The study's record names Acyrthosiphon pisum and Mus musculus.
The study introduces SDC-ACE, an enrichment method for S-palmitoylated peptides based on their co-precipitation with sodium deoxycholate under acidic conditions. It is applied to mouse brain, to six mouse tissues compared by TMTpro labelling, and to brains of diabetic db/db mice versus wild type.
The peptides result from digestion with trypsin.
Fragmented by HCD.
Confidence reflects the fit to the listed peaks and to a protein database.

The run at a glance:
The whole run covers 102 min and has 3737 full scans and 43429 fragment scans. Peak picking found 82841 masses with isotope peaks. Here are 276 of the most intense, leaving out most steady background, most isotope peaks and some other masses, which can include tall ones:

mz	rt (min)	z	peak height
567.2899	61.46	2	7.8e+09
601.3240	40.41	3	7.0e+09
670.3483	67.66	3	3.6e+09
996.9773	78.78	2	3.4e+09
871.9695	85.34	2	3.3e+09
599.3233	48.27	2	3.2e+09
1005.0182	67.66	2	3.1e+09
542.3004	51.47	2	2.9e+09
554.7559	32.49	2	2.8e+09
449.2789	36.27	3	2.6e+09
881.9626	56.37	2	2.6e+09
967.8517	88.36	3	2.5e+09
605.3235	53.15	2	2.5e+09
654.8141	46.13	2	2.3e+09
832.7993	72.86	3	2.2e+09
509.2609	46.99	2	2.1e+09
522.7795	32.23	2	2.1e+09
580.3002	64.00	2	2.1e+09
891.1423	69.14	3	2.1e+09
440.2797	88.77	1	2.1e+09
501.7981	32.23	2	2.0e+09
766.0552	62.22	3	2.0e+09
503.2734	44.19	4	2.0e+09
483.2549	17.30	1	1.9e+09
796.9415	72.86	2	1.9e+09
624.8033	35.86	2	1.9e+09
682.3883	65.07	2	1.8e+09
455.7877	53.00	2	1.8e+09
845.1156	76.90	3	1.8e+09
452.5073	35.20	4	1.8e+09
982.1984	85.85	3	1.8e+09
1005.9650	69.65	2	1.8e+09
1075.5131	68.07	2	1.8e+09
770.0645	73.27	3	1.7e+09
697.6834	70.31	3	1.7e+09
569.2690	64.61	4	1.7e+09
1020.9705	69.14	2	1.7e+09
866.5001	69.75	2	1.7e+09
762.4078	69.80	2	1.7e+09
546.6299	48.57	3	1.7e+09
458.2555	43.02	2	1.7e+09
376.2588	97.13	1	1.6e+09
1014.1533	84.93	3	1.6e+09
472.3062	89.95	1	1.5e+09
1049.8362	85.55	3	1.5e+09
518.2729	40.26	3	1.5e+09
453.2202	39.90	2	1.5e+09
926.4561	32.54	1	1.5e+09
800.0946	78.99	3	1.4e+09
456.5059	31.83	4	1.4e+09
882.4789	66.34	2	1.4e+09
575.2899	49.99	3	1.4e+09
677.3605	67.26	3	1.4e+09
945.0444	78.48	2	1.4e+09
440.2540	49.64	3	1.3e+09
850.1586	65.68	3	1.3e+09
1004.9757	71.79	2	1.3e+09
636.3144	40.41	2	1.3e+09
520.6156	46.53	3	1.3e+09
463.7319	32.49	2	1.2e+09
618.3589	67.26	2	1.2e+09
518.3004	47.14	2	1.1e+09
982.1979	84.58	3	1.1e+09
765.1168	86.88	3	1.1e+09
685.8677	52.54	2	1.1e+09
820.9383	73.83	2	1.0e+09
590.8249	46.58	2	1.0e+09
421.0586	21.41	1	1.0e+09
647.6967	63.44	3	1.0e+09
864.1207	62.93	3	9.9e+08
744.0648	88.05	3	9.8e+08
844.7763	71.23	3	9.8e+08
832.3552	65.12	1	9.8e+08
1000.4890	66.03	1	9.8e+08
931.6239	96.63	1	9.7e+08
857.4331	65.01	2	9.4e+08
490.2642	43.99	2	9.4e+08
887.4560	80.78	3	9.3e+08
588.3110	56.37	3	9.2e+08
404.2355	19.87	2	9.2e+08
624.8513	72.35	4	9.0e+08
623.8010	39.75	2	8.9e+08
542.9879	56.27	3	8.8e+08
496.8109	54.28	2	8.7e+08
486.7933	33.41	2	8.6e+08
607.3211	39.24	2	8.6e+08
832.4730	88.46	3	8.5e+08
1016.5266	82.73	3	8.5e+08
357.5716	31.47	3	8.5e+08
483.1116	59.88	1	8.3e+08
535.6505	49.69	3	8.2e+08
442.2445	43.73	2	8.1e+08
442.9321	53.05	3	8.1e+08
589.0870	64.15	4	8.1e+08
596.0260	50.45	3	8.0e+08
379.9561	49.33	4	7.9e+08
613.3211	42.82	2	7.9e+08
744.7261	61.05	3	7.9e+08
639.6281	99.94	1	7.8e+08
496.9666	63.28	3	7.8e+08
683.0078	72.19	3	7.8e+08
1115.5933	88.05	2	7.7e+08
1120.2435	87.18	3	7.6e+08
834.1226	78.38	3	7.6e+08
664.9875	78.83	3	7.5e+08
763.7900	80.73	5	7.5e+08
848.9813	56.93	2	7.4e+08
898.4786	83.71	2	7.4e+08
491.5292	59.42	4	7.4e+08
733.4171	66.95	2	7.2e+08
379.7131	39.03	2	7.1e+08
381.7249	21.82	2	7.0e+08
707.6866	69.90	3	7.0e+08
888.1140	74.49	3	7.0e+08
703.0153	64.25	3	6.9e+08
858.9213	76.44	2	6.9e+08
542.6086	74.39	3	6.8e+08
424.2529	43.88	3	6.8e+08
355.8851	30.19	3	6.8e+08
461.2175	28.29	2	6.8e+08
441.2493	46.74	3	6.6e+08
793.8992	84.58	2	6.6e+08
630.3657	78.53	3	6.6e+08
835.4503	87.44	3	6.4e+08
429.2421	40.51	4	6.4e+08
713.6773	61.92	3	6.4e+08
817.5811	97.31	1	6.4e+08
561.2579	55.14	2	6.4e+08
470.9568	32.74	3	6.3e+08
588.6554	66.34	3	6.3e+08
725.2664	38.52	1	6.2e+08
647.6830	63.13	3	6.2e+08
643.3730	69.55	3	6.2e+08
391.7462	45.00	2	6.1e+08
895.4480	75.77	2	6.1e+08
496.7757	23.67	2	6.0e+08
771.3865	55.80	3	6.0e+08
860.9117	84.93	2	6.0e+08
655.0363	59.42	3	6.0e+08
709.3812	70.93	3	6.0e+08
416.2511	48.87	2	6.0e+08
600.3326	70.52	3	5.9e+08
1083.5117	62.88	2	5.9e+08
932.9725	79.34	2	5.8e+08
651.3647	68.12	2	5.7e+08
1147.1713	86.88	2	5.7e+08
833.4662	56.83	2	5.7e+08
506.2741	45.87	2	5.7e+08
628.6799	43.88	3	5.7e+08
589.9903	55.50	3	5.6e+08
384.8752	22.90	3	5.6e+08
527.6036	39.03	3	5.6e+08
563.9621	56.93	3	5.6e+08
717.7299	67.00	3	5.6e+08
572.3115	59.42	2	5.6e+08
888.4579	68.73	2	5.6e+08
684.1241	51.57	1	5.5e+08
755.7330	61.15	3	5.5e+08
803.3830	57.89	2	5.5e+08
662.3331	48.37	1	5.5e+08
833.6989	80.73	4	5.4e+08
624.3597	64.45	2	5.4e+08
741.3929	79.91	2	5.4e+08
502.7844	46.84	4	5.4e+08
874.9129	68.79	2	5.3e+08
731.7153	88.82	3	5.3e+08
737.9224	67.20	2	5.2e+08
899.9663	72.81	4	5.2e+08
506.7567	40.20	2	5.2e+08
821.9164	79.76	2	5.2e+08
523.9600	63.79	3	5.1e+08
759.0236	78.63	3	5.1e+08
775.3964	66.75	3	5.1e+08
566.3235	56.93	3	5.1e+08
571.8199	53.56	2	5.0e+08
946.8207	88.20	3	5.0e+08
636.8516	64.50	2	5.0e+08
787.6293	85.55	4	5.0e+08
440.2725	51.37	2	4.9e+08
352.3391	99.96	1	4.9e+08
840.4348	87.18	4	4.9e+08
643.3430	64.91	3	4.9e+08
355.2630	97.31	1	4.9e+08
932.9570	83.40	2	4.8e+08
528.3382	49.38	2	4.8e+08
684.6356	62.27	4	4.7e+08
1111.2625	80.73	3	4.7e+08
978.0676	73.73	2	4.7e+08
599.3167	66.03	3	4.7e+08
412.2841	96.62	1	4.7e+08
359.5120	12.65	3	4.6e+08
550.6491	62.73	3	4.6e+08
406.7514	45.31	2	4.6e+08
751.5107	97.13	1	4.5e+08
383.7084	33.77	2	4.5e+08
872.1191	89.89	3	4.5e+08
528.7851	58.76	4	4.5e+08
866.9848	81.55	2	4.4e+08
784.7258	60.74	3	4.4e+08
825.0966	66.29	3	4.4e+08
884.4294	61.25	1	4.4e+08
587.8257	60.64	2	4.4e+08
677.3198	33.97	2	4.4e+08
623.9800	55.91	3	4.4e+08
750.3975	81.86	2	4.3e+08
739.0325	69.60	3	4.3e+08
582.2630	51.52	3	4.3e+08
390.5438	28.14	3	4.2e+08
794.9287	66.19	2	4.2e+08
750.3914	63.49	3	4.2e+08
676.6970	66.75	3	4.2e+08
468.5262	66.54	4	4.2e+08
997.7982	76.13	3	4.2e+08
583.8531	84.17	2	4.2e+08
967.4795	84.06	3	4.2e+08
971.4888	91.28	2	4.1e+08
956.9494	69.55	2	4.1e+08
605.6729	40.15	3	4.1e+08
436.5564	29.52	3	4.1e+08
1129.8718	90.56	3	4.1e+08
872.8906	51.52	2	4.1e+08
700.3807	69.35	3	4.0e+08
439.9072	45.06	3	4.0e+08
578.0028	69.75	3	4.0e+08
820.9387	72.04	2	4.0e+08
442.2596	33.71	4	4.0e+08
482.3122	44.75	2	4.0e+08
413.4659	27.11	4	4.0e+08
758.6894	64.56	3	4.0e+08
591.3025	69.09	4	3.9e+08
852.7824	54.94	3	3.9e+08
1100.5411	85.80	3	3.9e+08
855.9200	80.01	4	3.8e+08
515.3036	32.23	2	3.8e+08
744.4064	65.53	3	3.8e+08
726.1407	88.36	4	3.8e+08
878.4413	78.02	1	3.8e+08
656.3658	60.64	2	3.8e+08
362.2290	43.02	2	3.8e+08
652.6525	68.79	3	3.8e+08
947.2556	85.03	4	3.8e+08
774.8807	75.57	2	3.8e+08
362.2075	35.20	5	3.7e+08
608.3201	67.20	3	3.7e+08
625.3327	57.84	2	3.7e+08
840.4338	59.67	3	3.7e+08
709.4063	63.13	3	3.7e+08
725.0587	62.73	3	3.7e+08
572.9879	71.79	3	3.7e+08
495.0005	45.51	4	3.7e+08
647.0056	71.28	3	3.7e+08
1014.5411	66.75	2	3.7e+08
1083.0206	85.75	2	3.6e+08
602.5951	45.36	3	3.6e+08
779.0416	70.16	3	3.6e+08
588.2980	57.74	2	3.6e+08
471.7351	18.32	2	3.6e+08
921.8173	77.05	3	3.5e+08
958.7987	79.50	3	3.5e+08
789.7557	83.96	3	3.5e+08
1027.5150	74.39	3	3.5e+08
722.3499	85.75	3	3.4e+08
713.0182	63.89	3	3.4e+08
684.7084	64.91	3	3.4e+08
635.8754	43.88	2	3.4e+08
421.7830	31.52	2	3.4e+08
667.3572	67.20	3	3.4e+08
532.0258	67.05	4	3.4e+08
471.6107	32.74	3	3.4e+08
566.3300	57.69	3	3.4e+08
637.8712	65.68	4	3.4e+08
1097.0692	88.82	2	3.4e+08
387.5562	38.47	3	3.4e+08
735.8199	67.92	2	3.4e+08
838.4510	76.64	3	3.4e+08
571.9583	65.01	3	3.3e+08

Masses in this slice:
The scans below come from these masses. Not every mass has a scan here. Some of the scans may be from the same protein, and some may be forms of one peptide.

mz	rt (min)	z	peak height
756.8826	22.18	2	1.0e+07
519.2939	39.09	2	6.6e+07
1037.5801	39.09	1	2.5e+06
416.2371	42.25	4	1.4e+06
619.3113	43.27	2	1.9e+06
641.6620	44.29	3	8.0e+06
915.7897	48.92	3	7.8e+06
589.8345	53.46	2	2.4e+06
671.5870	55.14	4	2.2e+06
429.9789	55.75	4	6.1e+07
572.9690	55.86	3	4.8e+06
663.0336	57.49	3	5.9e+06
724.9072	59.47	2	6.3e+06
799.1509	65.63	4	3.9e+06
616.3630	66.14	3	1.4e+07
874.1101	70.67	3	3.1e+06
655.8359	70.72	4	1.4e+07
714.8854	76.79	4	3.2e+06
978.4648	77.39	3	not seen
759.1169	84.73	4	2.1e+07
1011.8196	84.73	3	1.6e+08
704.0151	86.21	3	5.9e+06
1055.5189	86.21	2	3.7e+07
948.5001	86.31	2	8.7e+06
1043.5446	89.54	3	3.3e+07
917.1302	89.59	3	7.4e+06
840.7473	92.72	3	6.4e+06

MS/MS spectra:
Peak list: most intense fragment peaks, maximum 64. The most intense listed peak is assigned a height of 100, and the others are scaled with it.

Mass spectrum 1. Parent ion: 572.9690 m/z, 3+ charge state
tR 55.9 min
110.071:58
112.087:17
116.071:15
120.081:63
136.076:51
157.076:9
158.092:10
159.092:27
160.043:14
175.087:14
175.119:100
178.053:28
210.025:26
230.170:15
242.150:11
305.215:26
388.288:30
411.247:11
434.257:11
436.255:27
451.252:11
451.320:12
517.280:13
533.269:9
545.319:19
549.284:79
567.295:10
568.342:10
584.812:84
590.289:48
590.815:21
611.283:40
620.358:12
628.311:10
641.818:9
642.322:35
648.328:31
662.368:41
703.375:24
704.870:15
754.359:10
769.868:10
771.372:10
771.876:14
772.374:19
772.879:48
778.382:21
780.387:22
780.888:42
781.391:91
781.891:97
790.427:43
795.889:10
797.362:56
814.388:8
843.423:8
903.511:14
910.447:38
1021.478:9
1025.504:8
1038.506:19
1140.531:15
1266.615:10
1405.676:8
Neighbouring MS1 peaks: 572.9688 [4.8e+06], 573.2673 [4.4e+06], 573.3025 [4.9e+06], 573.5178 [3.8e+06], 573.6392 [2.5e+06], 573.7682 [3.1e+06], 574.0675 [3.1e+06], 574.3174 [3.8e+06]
Ions assigned:
mz,ion
110.071,H immonium
112.087,R-NH3 immonium
158.092,y1-NH3
159.092,W immonium
175.119,y1
242.150,internal LQ
305.215,tag ion
434.257,b1
451.252,y3-NH3
549.284,b2
567.295,parent-NH3+++
584.812,y8++
611.283,y4-NH3
628.311,y4
642.322,y9++
662.368,b3
790.427,b4
797.362,y5-NH3
814.388,y5
903.511,b5
910.447,y6-NH3
1038.506,y7-NH3
1266.615,y9-NH3
Top candidate: [+304.2071]-EDLQLWC[+57.0215]HRR
Estimated confidence: very strong, 99%
Protein: Lysocardiolipin acyltransferase 1 (Lclat1, Q3UN02)

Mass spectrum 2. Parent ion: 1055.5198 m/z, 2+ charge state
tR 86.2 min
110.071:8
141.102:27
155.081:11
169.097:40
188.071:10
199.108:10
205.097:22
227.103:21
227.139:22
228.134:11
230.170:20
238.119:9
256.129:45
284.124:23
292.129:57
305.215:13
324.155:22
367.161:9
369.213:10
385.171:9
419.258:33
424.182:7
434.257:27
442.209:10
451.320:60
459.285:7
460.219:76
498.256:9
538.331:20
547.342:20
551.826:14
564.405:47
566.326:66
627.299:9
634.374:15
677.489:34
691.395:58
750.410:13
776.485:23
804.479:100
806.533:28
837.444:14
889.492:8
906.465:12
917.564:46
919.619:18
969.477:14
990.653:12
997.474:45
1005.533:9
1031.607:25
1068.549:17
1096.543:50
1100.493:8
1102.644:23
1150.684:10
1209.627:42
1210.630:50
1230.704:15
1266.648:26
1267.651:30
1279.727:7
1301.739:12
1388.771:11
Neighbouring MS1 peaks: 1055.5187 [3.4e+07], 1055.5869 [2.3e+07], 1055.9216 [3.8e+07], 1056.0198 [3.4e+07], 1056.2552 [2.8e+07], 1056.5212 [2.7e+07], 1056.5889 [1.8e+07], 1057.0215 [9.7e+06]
Ions assigned:
mz,ion
205.097,y1
238.119,internal GTP-H2O
256.129,internal GTP
284.124,internal GPE
292.129,y2
305.215,tag ion
385.171,internal PEGT
419.258,b1
442.209,y4-H2O
460.219,y4
538.331,a2
566.326,b2
750.410,b4
837.444,b5
969.477,a6
997.474,b6
1068.549,a7
1096.543,b7
1209.627,b8
1210.630,b8 M+1
1266.648,b9
1267.651,b9 M+1
Top candidate: [+304.2071]-NFPSSC[+57.0215]VLGPEGTPASW
Estimated confidence: very strong, 99%
Protein: Glycine N-acyltransferase (Glyat, Q91XE0)

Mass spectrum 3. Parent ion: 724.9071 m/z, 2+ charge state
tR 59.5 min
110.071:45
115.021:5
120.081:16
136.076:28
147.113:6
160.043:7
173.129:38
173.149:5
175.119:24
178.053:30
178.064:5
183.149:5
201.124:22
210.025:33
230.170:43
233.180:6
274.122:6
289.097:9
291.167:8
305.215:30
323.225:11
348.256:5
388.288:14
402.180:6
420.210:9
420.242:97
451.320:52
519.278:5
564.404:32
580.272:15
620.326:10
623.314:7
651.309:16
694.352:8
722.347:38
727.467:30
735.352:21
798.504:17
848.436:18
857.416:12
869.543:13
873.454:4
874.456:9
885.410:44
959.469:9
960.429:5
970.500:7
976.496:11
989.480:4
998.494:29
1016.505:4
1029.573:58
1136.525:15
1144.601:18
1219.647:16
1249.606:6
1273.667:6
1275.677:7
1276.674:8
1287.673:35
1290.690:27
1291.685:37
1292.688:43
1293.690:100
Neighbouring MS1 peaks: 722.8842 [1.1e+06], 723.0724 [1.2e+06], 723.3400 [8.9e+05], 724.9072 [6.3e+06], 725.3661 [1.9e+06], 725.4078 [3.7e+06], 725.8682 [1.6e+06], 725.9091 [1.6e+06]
Ions assigned:
mz,ion
136.076,Y immonium
305.215,tag ion
420.242,b1
451.320,y1
564.404,y2
580.272,b2
623.314,a3
651.309,b3
694.352,a4
722.347,b4
727.467,y3
798.504,y4
857.416,a5
869.543,y5
885.410,b5
970.500,a6
998.494,b6
1029.573,y6
Top candidate: [+304.2071]-N[+0.9840]C[+57.0215]AAYLK[+304.2071]
Estimated confidence: very strong, 99%
Protein: Myosin-10 (Myh10, Q61879) (or a close relative)

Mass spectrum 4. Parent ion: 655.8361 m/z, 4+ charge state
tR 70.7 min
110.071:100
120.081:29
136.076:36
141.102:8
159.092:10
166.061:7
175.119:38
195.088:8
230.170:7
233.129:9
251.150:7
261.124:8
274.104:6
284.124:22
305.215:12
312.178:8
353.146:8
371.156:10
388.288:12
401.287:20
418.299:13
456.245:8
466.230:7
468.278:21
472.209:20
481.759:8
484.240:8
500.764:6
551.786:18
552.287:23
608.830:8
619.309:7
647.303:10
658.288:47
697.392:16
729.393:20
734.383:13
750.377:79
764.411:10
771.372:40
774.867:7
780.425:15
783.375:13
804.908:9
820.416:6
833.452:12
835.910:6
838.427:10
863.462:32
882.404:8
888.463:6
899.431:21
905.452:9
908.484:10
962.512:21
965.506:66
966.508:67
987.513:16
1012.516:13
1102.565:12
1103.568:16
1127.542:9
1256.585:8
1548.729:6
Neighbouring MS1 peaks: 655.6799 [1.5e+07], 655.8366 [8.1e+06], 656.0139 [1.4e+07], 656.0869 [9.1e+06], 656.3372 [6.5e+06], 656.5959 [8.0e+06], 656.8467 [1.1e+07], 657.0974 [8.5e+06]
Ions assigned:
mz,ion
110.071,H immonium
136.076,Y immonium
159.092,W immonium
175.119,y1
233.129,a2
261.124,b2
274.104,internal ADS
284.124,internal PAD
305.215,tag ion
312.178,y2
371.156,internal PADS
472.209,y3
484.240,internal PADSL
619.309,a6
647.303,b6
658.288,y4
764.411,internal SK[+304.2071]ED
771.372,y5
804.908,b12++
882.404,y6-NH3
888.463,y11++
899.431,y6
962.512,internal PTSK[+304.2071]ED
987.513,y13++
1012.516,y7
1127.542,y8
1256.585,y9
Top candidate: YPADSLPTSK[+304.2071]EDLQLWC[+57.0215]HR
Estimated confidence: very strong, 99%
Protein: Lysocardiolipin acyltransferase 1 (Lclat1, Q3UN02)

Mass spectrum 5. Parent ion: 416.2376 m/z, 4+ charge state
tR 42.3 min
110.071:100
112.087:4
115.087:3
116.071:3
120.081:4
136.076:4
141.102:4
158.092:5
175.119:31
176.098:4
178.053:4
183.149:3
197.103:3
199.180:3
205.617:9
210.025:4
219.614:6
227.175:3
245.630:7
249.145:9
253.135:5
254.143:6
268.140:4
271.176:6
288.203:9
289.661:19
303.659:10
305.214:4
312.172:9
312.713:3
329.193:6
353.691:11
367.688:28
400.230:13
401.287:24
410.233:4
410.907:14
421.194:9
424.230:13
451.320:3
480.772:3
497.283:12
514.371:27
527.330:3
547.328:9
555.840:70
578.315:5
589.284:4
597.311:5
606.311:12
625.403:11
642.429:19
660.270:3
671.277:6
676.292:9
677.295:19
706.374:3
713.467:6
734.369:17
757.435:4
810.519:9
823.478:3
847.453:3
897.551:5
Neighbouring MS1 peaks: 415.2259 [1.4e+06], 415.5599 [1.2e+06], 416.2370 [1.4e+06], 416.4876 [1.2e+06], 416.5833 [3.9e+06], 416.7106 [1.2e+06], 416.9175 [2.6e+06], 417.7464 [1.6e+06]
Ions assigned:
mz,ion
112.087,R-NH3 immonium
158.092,y1-NH3
175.119,y1
271.176,y2-NH3
288.203,y2
305.214,tag ion
706.374,a4
734.369,b4
847.453,b5
Top candidate: [+304.2071]-ENADIIREQIR isolated at M+1
Estimated confidence: weak, 55%
Alternatives: anything else - weak, 45%
Protein: ATPase family AAA domain-containing protein 3A (Atad3a, Q925I1), if the peptide is right

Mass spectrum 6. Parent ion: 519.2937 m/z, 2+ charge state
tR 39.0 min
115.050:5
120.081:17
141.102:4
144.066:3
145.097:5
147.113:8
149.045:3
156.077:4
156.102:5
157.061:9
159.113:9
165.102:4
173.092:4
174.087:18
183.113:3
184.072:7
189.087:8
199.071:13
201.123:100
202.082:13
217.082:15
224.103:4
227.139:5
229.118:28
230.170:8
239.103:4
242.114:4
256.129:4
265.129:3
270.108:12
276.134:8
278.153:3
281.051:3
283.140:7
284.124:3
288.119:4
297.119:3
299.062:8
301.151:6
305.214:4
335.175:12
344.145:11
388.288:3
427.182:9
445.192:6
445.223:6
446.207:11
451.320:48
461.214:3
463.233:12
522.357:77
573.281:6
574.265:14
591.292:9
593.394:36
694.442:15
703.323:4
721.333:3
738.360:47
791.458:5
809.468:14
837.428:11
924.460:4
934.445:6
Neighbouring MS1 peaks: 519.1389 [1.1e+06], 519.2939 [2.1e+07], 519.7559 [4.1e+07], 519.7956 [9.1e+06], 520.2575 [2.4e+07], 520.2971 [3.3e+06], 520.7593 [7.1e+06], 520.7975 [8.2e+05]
Ions assigned:
mz,ion
145.097,internal TA-CO
173.092,internal TA
189.087,internal DT-CO
199.071,internal DT-H2O
201.123,a2
217.082,internal DT
229.118,b2
270.108,internal DTA-H2O
288.119,internal DTA
305.214,tag ion
344.145,b3
427.182,b4-H2O
445.192,b4
451.320,y1
522.357,y2
593.394,y3
694.442,y4
791.458,y5-H2O
809.468,y5
Top candidate: DIDTAAK[+304.2071]
Estimated confidence: very strong, 98%
Protein: ATP synthase F(0) complex subunit C1, mitochondrial (Atp5mc1, Q9CR84) (or a close relative)

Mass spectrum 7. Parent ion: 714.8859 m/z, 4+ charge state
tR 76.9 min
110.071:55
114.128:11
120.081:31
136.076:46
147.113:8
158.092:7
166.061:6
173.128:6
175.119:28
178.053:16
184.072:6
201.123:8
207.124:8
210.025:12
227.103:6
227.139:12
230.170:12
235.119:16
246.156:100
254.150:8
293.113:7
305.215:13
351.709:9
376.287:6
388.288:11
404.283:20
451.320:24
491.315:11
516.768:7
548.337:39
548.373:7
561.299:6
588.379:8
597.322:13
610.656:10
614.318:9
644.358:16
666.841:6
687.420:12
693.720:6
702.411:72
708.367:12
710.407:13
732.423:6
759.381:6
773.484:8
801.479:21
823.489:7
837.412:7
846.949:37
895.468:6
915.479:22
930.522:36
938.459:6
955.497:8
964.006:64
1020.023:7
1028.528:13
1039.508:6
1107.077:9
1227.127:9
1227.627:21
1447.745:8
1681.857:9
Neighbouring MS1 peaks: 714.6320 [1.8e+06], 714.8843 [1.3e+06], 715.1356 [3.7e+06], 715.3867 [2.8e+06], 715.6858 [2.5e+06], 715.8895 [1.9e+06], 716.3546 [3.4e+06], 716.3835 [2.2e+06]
Ions assigned:
mz,ion
110.071,H immonium
120.081,F immonium
158.092,y1-NH3
173.128,internal VT-CO
175.119,y1
201.123,internal VT
207.124,internal PH-CO
227.103,internal EP
235.119,internal PH
246.156,y2
254.150,internal PGV
305.215,tag ion
376.287,a1
404.283,b1
491.315,b2
548.337,b3
561.299,y5
610.656,y16+++
702.411,b5
708.367,y6
773.484,a6
801.479,b6
837.412,y7
846.949,y15++
915.479,y16++
930.522,b7
938.459,y8
955.497,y17-NH3++
964.006,y17++
1020.023,y18-NH3++
1028.528,y18++
1039.508,y9
1227.127,y23++
1227.627,y23++ M+1
Top candidate: [+304.2071]-VSGPGVEPHGVLREVTTEFTVDAR
Estimated confidence: very strong, 99%
Protein: Filamin-C (Flnc, Q8VHX6)

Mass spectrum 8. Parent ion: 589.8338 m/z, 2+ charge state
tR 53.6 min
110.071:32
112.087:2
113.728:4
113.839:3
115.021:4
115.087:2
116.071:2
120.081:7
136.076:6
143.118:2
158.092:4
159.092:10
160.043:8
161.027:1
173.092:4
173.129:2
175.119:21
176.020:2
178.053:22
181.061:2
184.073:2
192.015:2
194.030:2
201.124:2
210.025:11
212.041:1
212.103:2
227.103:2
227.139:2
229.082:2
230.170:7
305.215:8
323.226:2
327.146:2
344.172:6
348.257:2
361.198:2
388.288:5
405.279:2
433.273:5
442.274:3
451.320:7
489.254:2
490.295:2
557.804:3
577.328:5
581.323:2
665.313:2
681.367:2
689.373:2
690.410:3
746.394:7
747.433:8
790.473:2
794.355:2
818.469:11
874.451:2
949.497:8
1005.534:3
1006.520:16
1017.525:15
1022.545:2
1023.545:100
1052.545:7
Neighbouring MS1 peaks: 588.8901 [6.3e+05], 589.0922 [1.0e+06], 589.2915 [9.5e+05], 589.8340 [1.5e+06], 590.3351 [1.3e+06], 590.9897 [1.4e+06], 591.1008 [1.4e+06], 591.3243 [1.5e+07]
Ions assigned:
mz,ion
112.087,R-NH3 immonium
158.092,y1-NH3
159.092,W immonium
175.119,y1
305.215,tag ion
344.172,y2-NH3
361.198,y2
405.279,a1
433.273,b1
489.254,y4
490.295,b2
577.328,b3
581.323,parent-NH3++
689.373,y6
690.410,b4
746.394,y7
747.433,b5
790.473,a6
818.469,b6
Top candidate: [+304.2071]-QGSIGAWR
Estimated confidence: very strong, 99%
Protein: Sodium- and chloride-dependent transporter XTRP3A (Slc6a20a, Q8VDB9) (or a close relative)

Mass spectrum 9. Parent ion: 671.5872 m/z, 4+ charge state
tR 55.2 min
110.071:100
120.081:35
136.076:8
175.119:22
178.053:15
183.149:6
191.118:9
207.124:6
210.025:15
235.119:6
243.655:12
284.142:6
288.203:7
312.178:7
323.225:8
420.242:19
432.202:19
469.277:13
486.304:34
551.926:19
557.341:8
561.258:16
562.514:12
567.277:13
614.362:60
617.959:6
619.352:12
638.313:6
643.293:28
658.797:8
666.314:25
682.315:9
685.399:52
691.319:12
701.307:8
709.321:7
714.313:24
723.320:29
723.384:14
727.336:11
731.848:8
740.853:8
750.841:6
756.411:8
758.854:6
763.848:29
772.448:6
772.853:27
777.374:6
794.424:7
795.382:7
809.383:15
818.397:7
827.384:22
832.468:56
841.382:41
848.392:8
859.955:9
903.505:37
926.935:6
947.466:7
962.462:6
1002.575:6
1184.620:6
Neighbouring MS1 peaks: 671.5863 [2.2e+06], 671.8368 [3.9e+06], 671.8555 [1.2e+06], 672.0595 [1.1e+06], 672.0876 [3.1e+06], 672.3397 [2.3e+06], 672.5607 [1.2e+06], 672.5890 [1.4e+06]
Ions assigned:
mz,ion
110.071,H immonium
120.081,F immonium
136.076,Y immonium
175.119,y1
207.124,internal PH-CO
235.119,internal PH
243.655,y4++
469.277,y4-NH3
486.304,y4
557.341,y5
561.258,b14+++
614.362,y6
617.959,b16+++
685.399,y7
714.313,b12-H2O++
723.320,b12++
763.848,b13-H2O++
772.853,b13++
777.374,b6
832.468,y8
841.382,b14++
903.505,y9
1002.575,y10
Top candidate: C[+57.0215]TYRPVM[+15.9949]EGPHTVHVAFAGAPITR
Estimated confidence: strong, 85%
Alternatives: C[+57.0215]TYRPVMEGP[+15.9949]HTVHVAFAGAPITR - very weak, 5%
The doubt is over which residue is modified.
Protein: Filamin-C (Flnc, Q8VHX6)

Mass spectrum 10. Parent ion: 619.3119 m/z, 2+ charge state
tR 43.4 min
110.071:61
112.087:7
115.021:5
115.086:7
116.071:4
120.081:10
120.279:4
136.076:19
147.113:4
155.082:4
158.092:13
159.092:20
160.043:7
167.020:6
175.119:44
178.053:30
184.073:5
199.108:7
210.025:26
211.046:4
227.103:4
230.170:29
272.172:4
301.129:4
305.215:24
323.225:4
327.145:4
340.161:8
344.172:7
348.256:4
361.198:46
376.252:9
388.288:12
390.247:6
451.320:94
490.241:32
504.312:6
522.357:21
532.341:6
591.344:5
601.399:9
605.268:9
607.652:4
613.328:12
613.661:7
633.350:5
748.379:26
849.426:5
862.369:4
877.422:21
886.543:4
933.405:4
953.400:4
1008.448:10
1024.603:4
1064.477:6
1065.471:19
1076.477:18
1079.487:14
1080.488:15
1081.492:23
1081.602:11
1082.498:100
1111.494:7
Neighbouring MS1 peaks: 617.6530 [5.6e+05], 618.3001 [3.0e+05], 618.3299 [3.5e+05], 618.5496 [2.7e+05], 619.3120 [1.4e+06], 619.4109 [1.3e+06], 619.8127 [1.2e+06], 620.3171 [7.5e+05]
Ions assigned:
mz,ion
112.087,R-NH3 immonium
158.092,y1-NH3
159.092,W immonium
175.119,y1
305.215,tag ion
344.172,y2-NH3
348.256,a1
361.198,y2
376.252,b1
490.241,y3
504.312,b2
605.268,y4
633.350,b3
748.379,b4
849.426,a5
862.369,y6
877.422,b5
Top candidate: [+304.2071]-AQEDEWR
Estimated confidence: very strong, 99%
Protein: Cytochrome c oxidase assembly protein COX11, mitochondrial (Cox11, Q6P8I6)

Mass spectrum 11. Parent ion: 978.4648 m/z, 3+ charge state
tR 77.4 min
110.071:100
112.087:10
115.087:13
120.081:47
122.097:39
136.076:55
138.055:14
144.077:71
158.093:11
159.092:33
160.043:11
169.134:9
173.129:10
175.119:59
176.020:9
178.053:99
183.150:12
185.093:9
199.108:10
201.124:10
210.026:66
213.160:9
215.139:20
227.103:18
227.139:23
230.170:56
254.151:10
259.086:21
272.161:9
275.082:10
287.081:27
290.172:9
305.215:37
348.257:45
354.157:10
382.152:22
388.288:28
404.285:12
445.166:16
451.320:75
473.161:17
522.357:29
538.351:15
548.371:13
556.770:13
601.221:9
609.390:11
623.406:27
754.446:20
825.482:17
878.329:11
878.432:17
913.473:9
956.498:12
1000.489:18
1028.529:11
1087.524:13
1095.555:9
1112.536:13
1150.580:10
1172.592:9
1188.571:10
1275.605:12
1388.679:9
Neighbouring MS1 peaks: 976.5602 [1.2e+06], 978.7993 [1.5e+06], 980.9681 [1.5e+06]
Ions assigned:
mz,ion
112.087,R-NH3 immonium
136.076,Y immonium
158.093,y1-NH3
159.092,W immonium
175.119,y1
305.215,tag ion
878.432,b5
1000.489,y8
1087.524,y9
1112.536,b7
1188.571,y10
1275.605,y11
Top candidate: [+304.2071]-SWGENYAASSGLMSTSPELC[+57.0215]PTQR
Estimated confidence: strong, 90%
Protein: Isoform 2 of 4'-phosphopantetheine phosphatase (Pank4, Q80YV4-2) (or a close relative)

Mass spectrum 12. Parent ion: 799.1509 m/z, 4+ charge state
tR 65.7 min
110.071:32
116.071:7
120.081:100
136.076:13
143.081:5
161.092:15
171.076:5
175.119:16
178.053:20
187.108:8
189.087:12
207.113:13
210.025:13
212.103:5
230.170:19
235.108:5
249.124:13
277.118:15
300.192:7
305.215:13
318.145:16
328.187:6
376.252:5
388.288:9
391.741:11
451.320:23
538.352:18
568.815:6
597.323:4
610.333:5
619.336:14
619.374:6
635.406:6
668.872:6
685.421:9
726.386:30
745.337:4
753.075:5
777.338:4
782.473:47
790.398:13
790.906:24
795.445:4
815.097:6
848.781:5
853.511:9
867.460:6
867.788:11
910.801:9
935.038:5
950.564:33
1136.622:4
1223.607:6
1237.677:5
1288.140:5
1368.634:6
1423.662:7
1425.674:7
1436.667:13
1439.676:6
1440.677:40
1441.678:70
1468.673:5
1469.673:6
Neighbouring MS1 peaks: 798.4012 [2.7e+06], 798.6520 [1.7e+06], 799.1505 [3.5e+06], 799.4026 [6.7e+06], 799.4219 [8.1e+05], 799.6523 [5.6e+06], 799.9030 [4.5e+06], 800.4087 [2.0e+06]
Ions assigned:
mz,ion
110.071,H immonium
120.081,F immonium
161.092,a2
171.076,b2-H2O
189.087,b2
305.215,tag ion
318.145,b3-H2O
391.741,y4++
451.320,y1
538.352,y2
685.421,y3
782.473,y4
853.511,y5
867.460,y18+++
867.788,y18+++ M+1
950.564,y6
Top candidate: TSFEEGTGEC[+57.0215]EVFSK[+304.2071]NHPAPFSK[+304.2071]
Estimated confidence: strong, 90%
Protein: Heat shock 70 kDa protein 4L (Hspa4l, P48722)

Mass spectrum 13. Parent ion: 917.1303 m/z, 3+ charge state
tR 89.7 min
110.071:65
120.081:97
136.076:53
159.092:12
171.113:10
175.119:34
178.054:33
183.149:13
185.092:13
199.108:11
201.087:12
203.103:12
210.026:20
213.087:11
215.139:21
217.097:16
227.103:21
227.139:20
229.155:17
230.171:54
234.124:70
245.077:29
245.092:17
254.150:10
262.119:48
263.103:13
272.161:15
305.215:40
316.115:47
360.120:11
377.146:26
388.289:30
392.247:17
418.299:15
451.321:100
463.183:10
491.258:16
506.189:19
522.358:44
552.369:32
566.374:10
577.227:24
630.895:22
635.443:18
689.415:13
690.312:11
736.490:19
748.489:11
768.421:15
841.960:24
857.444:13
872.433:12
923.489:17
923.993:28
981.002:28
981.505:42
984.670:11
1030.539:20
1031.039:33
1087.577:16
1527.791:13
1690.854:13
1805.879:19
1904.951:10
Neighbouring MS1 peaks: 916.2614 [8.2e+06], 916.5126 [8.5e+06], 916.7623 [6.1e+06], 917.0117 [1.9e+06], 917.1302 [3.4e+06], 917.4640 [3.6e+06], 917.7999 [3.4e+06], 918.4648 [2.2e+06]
Ions assigned:
mz,ion
120.081,F immonium
136.076,Y immonium
201.087,internal EA
234.124,a2
245.077,internal DE
245.092,b2-NH3
262.119,b2
263.103,internal FD
305.215,tag ion
316.115,internal DEA
360.120,b3-NH3
377.146,b3
451.321,y1
463.183,internal FDEA
506.189,b4
552.369,y2
566.374,y4++
577.227,b5
630.895,y5++
690.312,b6
768.421,y7++
841.960,y8++
923.489,y9++
923.993,y9++ M+1
981.002,y10++
981.505,y10++ M+1
984.670,y3
1030.539,y11++
1031.039,y11++ M+1
Top candidate: NFDEALVDYFC[+57.0215]DEFK[+304.2071]TK[+304.2071]
Estimated confidence: very strong, 99%
Protein: Heat shock 70 kDa protein 4L (Hspa4l, P48722)

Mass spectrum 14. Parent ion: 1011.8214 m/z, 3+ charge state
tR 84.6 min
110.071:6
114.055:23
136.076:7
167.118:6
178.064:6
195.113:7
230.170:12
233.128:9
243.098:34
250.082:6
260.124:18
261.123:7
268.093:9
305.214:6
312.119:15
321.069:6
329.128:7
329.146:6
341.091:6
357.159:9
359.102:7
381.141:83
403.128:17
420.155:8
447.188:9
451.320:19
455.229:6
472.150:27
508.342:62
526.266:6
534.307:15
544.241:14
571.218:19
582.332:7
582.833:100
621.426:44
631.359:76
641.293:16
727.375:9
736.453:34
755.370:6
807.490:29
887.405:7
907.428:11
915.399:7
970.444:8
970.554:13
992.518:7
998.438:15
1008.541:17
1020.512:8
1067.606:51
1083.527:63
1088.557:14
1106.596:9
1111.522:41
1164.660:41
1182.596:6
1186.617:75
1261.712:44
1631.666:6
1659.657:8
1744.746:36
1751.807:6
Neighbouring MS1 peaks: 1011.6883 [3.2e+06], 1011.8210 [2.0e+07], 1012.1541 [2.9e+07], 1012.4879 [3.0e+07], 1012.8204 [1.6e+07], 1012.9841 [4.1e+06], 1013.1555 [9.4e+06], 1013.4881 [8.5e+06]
Ions assigned:
mz,ion
114.055,b1
136.076,Y immonium
167.118,internal PP-CO
195.113,internal PP
233.128,internal PY-CO
243.098,b2
261.123,internal PY
305.214,tag ion
321.069,internal C[+57.0215]C[+57.0215]
357.159,internal C[+57.0215]VP
403.128,b3
447.188,internal PYAD
451.320,y1
455.229,internal PPPY
508.342,y2
526.266,internal PPPYA
534.307,y7++
544.241,internal PPYAD
582.833,y8++
621.426,y3
631.359,y9++
641.293,internal PPPYAD
736.453,y4
755.370,internal PRPMC[+57.0215]I
807.490,y5
970.554,y6
1008.541,y15++
1067.606,y7
1088.557,y16++
1164.660,y8
1186.617,y18++
1261.712,y9
1631.666,a13
1659.657,b13
Top candidate: [+42.0106]-AEC[+57.0215]C[+57.0215]VPVC[+57.0215]PRPMC[+57.0215]IPPPYADLGK[+304.2071]
Estimated confidence: very strong, 99%
Protein: Non-selective voltage-gated ion channel VDAC2 (Vdac2, Q60930)

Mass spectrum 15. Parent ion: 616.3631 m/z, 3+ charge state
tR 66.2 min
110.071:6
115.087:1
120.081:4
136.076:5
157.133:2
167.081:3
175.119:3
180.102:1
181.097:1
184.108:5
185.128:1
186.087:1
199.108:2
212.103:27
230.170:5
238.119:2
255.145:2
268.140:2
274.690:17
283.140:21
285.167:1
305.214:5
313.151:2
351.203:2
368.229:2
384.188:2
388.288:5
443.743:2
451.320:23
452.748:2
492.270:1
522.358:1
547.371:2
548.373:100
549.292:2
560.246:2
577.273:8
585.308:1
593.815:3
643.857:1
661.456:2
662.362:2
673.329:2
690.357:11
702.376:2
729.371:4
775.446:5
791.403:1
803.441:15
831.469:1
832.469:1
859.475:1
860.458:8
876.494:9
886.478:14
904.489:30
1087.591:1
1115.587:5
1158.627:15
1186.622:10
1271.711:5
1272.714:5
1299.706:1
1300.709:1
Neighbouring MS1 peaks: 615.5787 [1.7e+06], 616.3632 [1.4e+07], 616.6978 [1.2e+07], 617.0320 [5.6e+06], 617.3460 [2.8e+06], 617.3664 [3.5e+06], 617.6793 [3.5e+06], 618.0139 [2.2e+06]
Ions assigned:
mz,ion
136.076,Y immonium
157.133,internal AI-CO
181.097,internal TP-H2O
184.108,internal PN-CO
185.128,internal AI
186.087,internal NA
199.108,internal TP
212.103,internal PN
268.140,b2-NH3
274.690,y2++
283.140,internal PNA
285.167,b2
305.214,tag ion
313.151,internal TPN
384.188,internal TPNA
443.743,b7-H2O++
451.320,y1
452.748,b7++
492.270,b8-H2O++
548.373,y2
549.292,b9-H2O++
560.246,b4-NH3
577.273,b4
593.815,b10++
661.456,y3
662.362,a5
673.329,b5-NH3
690.357,b5
775.446,a6
803.441,b6
876.494,a7
886.478,b7-H2O
904.489,b7
1087.591,a9
1115.587,b9
1158.627,a10
1186.622,b10
1271.711,a11
1272.714,a11 M+1
1299.706,b11
1300.709,b11 M+1
Top candidate: QRYEILTPNAIPK[+304.2071]
Estimated confidence: very strong, 99%
Protein: Myosin-10 (Myh10, Q61879) (or a close relative)

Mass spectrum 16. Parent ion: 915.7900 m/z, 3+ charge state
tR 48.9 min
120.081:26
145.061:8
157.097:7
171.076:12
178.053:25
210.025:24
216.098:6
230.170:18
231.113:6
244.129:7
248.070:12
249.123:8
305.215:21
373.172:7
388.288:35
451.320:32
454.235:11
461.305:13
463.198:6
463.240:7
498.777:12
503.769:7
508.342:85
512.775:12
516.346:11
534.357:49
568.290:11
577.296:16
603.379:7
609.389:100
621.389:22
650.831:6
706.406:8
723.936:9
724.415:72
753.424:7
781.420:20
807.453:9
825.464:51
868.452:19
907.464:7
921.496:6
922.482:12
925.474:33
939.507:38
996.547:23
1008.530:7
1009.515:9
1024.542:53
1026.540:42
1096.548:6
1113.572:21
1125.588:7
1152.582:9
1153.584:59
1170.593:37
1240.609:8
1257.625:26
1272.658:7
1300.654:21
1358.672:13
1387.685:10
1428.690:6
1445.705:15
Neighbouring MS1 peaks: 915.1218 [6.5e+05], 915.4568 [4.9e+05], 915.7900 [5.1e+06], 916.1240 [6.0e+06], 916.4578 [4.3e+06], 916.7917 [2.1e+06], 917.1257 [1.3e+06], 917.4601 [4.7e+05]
Ions assigned:
mz,ion
120.081,F immonium
145.061,internal SG
157.097,internal GV
216.098,internal NT
244.129,internal SGV
248.070,internal SC[+57.0215]
305.215,tag ion
373.172,internal SGVE
451.320,y1
454.235,b6-H2O++
463.240,b6++
503.769,b7-H2O++
508.342,y2
512.775,b7++
516.346,b2-H2O
534.357,b2
568.290,b8-H2O++
577.296,b8++
603.379,b3-H2O
609.389,y3
621.389,b3
650.831,b9++
706.406,y4-H2O
724.415,y4
753.424,a4
781.420,b4
807.453,y5-H2O
825.464,y5
868.452,b5
907.464,b6-H2O
921.496,y6-H2O
922.482,y6-NH3
925.474,b6
939.507,y6
996.547,a7
1008.530,y7-H2O
1009.515,y7-NH3
1024.542,b7
1026.540,y7
1096.548,y8-NH3
1113.572,y8
1125.588,a8
1152.582,y9-H2O
1153.584,b8
1170.593,y9
1240.609,y10-NH3
1257.625,y10
1272.658,a9
1300.654,b9
1358.672,y11
1387.685,b10
1428.690,y12-NH3
1445.705,y12
Top candidate: K[+304.2071]TSC[+57.0215]SGVEFSTSGSSNTDTGK[+304.2071]
Estimated confidence: moderate, 70%
Alternatives: anything else - very weak, 30%

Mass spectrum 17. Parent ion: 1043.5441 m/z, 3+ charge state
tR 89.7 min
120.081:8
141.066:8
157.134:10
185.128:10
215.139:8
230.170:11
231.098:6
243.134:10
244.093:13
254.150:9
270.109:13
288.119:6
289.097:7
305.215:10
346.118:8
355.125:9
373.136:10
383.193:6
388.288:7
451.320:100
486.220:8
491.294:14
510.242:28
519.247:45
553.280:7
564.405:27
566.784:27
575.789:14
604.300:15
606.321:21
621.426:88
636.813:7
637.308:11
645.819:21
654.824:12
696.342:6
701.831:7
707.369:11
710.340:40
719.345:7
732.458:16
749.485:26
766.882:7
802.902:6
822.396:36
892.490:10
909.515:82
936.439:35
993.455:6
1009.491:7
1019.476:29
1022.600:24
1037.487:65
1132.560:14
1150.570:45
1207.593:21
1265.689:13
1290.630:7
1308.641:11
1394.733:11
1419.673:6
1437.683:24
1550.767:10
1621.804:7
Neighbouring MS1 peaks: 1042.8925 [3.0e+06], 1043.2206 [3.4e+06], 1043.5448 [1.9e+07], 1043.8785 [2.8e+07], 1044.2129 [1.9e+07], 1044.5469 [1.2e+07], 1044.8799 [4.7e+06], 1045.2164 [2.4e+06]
Ions assigned:
mz,ion
157.134,internal IA-CO
185.128,internal IA
215.139,internal TL
231.098,internal TE
243.134,internal EI
244.093,internal DQ
270.109,internal GTE-H2O
288.119,internal GTE
289.097,internal C[+57.0215]Q
305.215,tag ion
346.118,internal C[+57.0215]QG
355.125,internal EDQ-H2O
373.136,internal EDQ
451.320,y1
486.220,internal IEDQ
491.294,b1
564.405,y2
606.321,b2
621.426,y3
707.369,b3
732.458,y4-NH3
749.485,y4
822.396,b4
892.490,y5-NH3
909.515,y5
936.439,b5
1009.491,a6
1019.476,b6-H2O
1022.600,y6
1037.487,b6
1132.560,b7-H2O
1150.570,b7
1207.593,b8
1265.689,y8
1290.630,b9-H2O
1308.641,b9
1394.733,y9
1419.673,b10-H2O
1437.683,b10
1550.767,b11
1621.804,b12
Top candidate: [+304.2071]-WN[+0.9840]TDNTLGTEIAIEDQIC[+57.0215]QGLK[+304.2071]
Estimated confidence: very strong, 99%
Protein: Non-selective voltage-gated ion channel VDAC2 (Vdac2, Q60930)

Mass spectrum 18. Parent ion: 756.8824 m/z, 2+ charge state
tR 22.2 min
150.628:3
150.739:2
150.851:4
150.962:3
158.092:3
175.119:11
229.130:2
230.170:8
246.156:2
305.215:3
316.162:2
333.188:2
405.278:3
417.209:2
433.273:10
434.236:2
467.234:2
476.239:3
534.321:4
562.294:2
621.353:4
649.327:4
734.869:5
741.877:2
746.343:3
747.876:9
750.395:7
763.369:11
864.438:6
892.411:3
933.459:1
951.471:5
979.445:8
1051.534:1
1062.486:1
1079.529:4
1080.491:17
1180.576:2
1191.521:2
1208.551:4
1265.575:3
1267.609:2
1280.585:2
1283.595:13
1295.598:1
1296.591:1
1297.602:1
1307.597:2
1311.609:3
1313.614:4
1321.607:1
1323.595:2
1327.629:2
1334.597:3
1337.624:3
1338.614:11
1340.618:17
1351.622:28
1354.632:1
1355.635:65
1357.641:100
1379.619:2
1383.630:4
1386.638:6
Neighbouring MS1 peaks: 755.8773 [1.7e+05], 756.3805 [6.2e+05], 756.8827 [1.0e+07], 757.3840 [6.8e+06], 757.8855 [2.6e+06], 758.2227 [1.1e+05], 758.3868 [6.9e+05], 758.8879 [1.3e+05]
Ions assigned:
mz,ion
158.092,y1-NH3
175.119,y1
229.130,y2-NH3
246.156,y2
305.215,tag ion
316.162,y3-NH3
333.188,y3
405.278,a1
417.209,y4-NH3
433.273,b1
434.236,y4
534.321,b2
562.294,y5
621.353,b3
649.327,y6
746.343,y7-NH3
747.876,parent-H2O++
750.395,b4
763.369,y7
864.438,b5
892.411,y8
933.459,b6-H2O
951.471,b6
979.445,y9
1051.534,a7
1079.529,b7
1080.491,y10
1180.576,b8
1267.609,b9
Top candidate: [+304.2071]-QTSENSQTSAR
Estimated confidence: very strong, 99%
Protein: Nuclear receptor coactivator 4 (Ncoa4, Q5U4H9)

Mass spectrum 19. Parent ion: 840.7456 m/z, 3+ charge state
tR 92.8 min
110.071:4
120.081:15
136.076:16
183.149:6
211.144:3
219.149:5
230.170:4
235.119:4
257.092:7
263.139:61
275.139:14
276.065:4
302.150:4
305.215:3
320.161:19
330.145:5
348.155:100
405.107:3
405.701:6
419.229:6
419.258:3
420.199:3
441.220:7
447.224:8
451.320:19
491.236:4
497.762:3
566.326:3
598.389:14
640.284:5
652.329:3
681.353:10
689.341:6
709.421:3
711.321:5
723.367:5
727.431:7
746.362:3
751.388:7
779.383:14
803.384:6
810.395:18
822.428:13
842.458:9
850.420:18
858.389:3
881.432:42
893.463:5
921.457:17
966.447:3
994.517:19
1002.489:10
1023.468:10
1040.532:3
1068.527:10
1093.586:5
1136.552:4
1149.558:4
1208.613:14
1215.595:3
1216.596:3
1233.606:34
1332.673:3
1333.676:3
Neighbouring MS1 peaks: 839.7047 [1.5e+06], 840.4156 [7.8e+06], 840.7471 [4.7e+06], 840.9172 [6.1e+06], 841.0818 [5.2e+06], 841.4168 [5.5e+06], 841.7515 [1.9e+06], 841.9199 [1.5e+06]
Ions assigned:
mz,ion
120.081,F immonium
136.076,Y immonium
305.215,tag ion
405.107,internal C[+57.0215]DE
419.258,b1
451.320,y1
566.326,b2
598.389,y2
681.353,b3
709.421,y3-H2O
727.431,y3
810.395,b4
842.458,y4
881.432,b5
994.517,b6
1002.489,y5
1093.586,b7
1149.558,y6
1208.613,b8
Top candidate: [+304.2071]-NFDEALVDYFC[+57.0215]DEFK[+304.2071]
Estimated confidence: very strong, 99%
Protein: Heat shock 70 kDa protein 4L (Hspa4l, P48722)

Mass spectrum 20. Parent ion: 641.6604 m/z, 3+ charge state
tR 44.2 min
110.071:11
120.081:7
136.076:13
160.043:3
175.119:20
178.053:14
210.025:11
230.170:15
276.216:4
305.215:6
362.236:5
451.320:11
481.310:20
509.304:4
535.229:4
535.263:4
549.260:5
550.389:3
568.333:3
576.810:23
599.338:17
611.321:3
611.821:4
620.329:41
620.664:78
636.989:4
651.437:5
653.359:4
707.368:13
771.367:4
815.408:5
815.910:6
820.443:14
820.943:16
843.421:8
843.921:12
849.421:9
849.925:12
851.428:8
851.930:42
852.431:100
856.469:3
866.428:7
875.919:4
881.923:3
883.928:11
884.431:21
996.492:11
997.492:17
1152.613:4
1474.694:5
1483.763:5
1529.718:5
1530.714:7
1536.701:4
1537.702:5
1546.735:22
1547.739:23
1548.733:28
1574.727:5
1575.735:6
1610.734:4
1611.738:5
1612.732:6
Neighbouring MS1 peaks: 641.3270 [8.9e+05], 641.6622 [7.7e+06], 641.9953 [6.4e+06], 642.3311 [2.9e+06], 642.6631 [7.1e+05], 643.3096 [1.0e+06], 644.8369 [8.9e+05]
Ions assigned:
mz,ion
120.081,F immonium
175.119,y1
305.215,tag ion
362.236,b1
481.310,a2
509.304,b2
535.229,y4
576.810,y7++
620.329,parent-CH4SO+++
620.664,parent-CH4SO+++ M+1
707.368,b4-CH4SO
771.367,b4
866.428,b10-NH3++
1152.613,y7
Top candidate: [+304.2071]-GFM[+15.9949]DGK[+304.2071]QAC[+57.0215]ER
Estimated confidence: strong, 90%
Protein: Myosin-10 (Myh10, Q61879)

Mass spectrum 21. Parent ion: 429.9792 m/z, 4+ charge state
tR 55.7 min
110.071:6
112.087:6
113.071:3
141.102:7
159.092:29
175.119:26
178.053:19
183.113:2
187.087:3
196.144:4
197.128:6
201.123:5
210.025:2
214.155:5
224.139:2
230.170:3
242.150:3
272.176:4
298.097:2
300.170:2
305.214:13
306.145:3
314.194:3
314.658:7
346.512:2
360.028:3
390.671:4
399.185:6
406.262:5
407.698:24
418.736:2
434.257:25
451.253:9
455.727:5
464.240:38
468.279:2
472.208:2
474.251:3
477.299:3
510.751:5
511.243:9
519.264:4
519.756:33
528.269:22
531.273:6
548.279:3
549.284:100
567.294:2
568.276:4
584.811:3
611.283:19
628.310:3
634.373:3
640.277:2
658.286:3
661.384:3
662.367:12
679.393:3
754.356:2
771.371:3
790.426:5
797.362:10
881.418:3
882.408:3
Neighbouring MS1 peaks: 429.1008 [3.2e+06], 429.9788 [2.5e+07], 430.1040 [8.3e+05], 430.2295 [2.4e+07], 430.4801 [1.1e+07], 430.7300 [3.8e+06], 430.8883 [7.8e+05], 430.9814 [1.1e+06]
The same neutral mass as scan 1, in a different charge state and at about the same time. Shared peaks include that scan's b1, b2, b3, b4, y1, y4 and y8++.
Ions assigned:
mz,ion
110.071,H immonium
112.087,R-NH3 immonium
159.092,W immonium
175.119,y1
214.155,internal LQ-CO
242.150,internal LQ
272.176,internal LW-CO
298.097,internal C[+57.0215]H
300.170,internal LW
305.214,tag ion
306.145,y4-NH3++
314.194,y2-NH3
314.658,y4++
399.185,y5-NH3++
406.262,a1
407.698,y5++
434.257,b1
451.253,y3-NH3
455.727,y6-NH3++
464.240,y6++
468.279,y3
519.756,y7-NH3++
528.269,y7++
531.273,b2-H2O
549.284,b2
584.811,y8++
611.283,y4-NH3
628.310,y4
634.373,a3
640.277,internal WC[+57.0215]HR
662.367,b3
790.426,b4
797.362,y5-NH3
Top candidate: [+304.2071]-EDLQLWC[+57.0215]HRR
Estimated confidence: very strong, 99%
Protein: Lysocardiolipin acyltransferase 1 (Lclat1, Q3UN02)

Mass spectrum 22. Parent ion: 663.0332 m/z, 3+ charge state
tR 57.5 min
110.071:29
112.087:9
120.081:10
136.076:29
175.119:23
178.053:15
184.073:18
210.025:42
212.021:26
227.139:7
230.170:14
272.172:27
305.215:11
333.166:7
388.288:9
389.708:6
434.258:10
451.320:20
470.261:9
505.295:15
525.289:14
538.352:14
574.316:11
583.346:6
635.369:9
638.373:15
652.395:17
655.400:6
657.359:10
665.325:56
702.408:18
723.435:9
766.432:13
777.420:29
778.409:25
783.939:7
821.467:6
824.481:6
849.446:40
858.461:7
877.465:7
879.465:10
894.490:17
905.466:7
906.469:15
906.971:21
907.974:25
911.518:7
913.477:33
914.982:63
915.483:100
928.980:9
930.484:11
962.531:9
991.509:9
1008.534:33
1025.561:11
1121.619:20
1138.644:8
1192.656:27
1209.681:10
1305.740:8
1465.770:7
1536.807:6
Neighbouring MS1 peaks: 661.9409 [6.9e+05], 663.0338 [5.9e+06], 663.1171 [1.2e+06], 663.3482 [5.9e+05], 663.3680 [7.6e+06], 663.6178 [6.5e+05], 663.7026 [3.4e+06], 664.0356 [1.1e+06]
Ions assigned:
mz,ion
112.087,R-NH3 immonium
175.119,y1
272.172,y2
305.215,tag ion
434.258,b1
505.295,b2
525.289,y4-NH3
638.373,y5-NH3
655.400,y5
657.359,parent-NH3+++
665.325,b3
766.432,y6-NH3
777.420,y13++
778.409,b4
849.446,b5
858.461,b12++
894.490,y7-NH3
911.518,y7
962.531,b6
1008.534,y8-NH3
1025.561,y8
1121.619,y9-NH3
1138.644,y9
1192.656,y10-NH3
1209.681,y10
1305.740,y11-NH3
1465.770,y12-NH3
1536.807,y13-NH3
Top candidate: [+304.2071]-EAC[+57.0215]IALNQQLNRPR
Estimated confidence: very strong, 99%
Protein: KN motif and ankyrin repeat domain-containing protein 3 (Kank3, Q9Z1P7)

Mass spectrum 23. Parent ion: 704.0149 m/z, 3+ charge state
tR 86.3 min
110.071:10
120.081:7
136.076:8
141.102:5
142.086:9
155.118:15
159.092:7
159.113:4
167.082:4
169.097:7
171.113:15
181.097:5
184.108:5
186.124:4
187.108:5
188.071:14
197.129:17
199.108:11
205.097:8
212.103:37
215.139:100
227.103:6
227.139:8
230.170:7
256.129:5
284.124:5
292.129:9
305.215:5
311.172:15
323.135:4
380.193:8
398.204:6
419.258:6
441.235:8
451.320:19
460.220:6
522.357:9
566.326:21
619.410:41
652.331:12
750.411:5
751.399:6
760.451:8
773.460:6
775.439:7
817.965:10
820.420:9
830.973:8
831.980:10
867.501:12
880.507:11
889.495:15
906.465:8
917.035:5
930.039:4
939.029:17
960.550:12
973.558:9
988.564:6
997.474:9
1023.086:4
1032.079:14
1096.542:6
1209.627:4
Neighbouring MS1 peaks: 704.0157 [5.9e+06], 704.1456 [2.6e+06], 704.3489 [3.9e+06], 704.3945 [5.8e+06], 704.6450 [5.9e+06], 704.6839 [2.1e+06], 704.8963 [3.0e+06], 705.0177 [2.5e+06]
Same neutral mass as scan 2, in a different charge state and at about the same time. Recurring here: that scan's b2, b4, b6, b7, b8, y1, y2 and y4.
Ions assigned:
mz,ion
120.081,F immonium
159.092,W immonium
205.097,y1
292.129,y2
305.215,tag ion
419.258,b1
460.220,y4
566.326,b2
750.411,b4
820.420,b5-NH3
997.474,b6
1096.542,b7
1209.627,b8
Top candidate: [+304.2071]-NFPSSC[+57.0215]VLGPEGTPASW
Estimated confidence: strong, 90%
Protein: Glycine N-acyltransferase (Glyat, Q91XE0)

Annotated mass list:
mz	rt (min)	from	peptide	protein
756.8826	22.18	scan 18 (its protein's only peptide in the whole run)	[+304.2071]-QTSENSQTSAR	Ncoa4 (rests on one peptide)
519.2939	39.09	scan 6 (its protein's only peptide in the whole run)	DIDTAAK[+304.2071]	Atp5mc1 (or a close relative) (rests on one peptide)
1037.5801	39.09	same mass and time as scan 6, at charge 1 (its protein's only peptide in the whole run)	DIDTAAK[+304.2071]	Atp5mc1 (or a close relative) (rests on one peptide)
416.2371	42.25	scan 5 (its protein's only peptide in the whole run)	[+304.2071]-ENADIIREQIR isolated at M+1 (uncertain)	Atad3a, if the peptide is right (rests on one peptide)
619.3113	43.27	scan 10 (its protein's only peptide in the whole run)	[+304.2071]-AQEDEWR	Cox11 (rests on one peptide)
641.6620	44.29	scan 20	[+304.2071]-GFM[+15.9949]DGK[+304.2071]QAC[+57.0215]ER	Myh10
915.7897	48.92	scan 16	K[+304.2071]TSC[+57.0215]SGVEFSTSGSSNTDTGK[+304.2071] (uncertain)	-
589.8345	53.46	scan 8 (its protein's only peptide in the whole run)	[+304.2071]-QGSIGAWR	Slc6a20a (or a close relative) (rests on one peptide)
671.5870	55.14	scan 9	C[+57.0215]TYRPVM[+15.9949]EGPHTVHVAFAGAPITR (site uncertain)	Flnc
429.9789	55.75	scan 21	[+304.2071]-EDLQLWC[+57.0215]HRR	Lclat1
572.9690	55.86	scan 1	[+304.2071]-EDLQLWC[+57.0215]HRR	Lclat1
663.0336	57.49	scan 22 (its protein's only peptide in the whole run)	[+304.2071]-EAC[+57.0215]IALNQQLNRPR	Kank3 (rests on one peptide)
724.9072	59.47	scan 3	[+304.2071]-N[+0.9840]C[+57.0215]AAYLK[+304.2071]	Myh10 (or a close relative)
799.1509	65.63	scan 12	TSFEEGTGEC[+57.0215]EVFSK[+304.2071]NHPAPFSK[+304.2071]	Hspa4l
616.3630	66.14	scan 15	QRYEILTPNAIPK[+304.2071]	Myh10 (or a close relative)
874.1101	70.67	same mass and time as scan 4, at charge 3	YPADSLPTSK[+304.2071]EDLQLWC[+57.0215]HR	Lclat1
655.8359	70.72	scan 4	YPADSLPTSK[+304.2071]EDLQLWC[+57.0215]HR	Lclat1
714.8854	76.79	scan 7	[+304.2071]-VSGPGVEPHGVLREVTTEFTVDAR	Flnc
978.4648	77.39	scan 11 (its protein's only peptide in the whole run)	[+304.2071]-SWGENYAASSGLMSTSPELC[+57.0215]PTQR	Pank4 (or a close relative) (rests on one peptide)
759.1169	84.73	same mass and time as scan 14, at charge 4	[+42.0106]-AEC[+57.0215]C[+57.0215]VPVC[+57.0215]PRPMC[+57.0215]IPPPYADLGK[+304.2071]	Vdac2
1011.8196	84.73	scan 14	[+42.0106]-AEC[+57.0215]C[+57.0215]VPVC[+57.0215]PRPMC[+57.0215]IPPPYADLGK[+304.2071]	Vdac2
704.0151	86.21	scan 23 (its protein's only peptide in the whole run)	[+304.2071]-NFPSSC[+57.0215]VLGPEGTPASW	Glyat (rests on one peptide)
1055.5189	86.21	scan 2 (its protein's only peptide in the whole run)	[+304.2071]-NFPSSC[+57.0215]VLGPEGTPASW	Glyat (rests on one peptide)
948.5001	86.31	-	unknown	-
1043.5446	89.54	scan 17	[+304.2071]-WN[+0.9840]TDNTLGTEIAIEDQIC[+57.0215]QGLK[+304.2071]	Vdac2
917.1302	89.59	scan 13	NFDEALVDYFC[+57.0215]DEFK[+304.2071]TK[+304.2071]	Hspa4l
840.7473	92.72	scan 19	[+304.2071]-NFDEALVDYFC[+57.0215]DEFK[+304.2071]	Hspa4l

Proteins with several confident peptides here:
- Scans 1, 4 and 21: 2 peptides of Lysocardiolipin acyltransferase 1 (Lclat1, Q3UN02). These scans cover residues 250-269 of its 376 residues.
- Scans 3, 15 and 20: 3 peptides of Myosin-10 (Myh10, Q61879). These scans cover residues 726-749 and 822-828 of its 1976 residues. 2 of the peptides could also come from a close relative.
- Scans 7 and 9: 2 peptides of Filamin-C (Flnc, Q8VHX6). These scans cover residues 439-462 and 1256-1279 of its 2726 residues.
- Scans 12, 13 and 19: 3 peptides of Heat shock 70 kDa protein 4L (Hspa4l, P48722). These scans cover residues 235-251 and 408-430 of its 838 residues.
- Scans 14 and 17: 2 peptides of Non-selective voltage-gated ion channel VDAC2 (Vdac2, Q60930). These scans cover residues 2-24 and 87-108 of its 295 residues.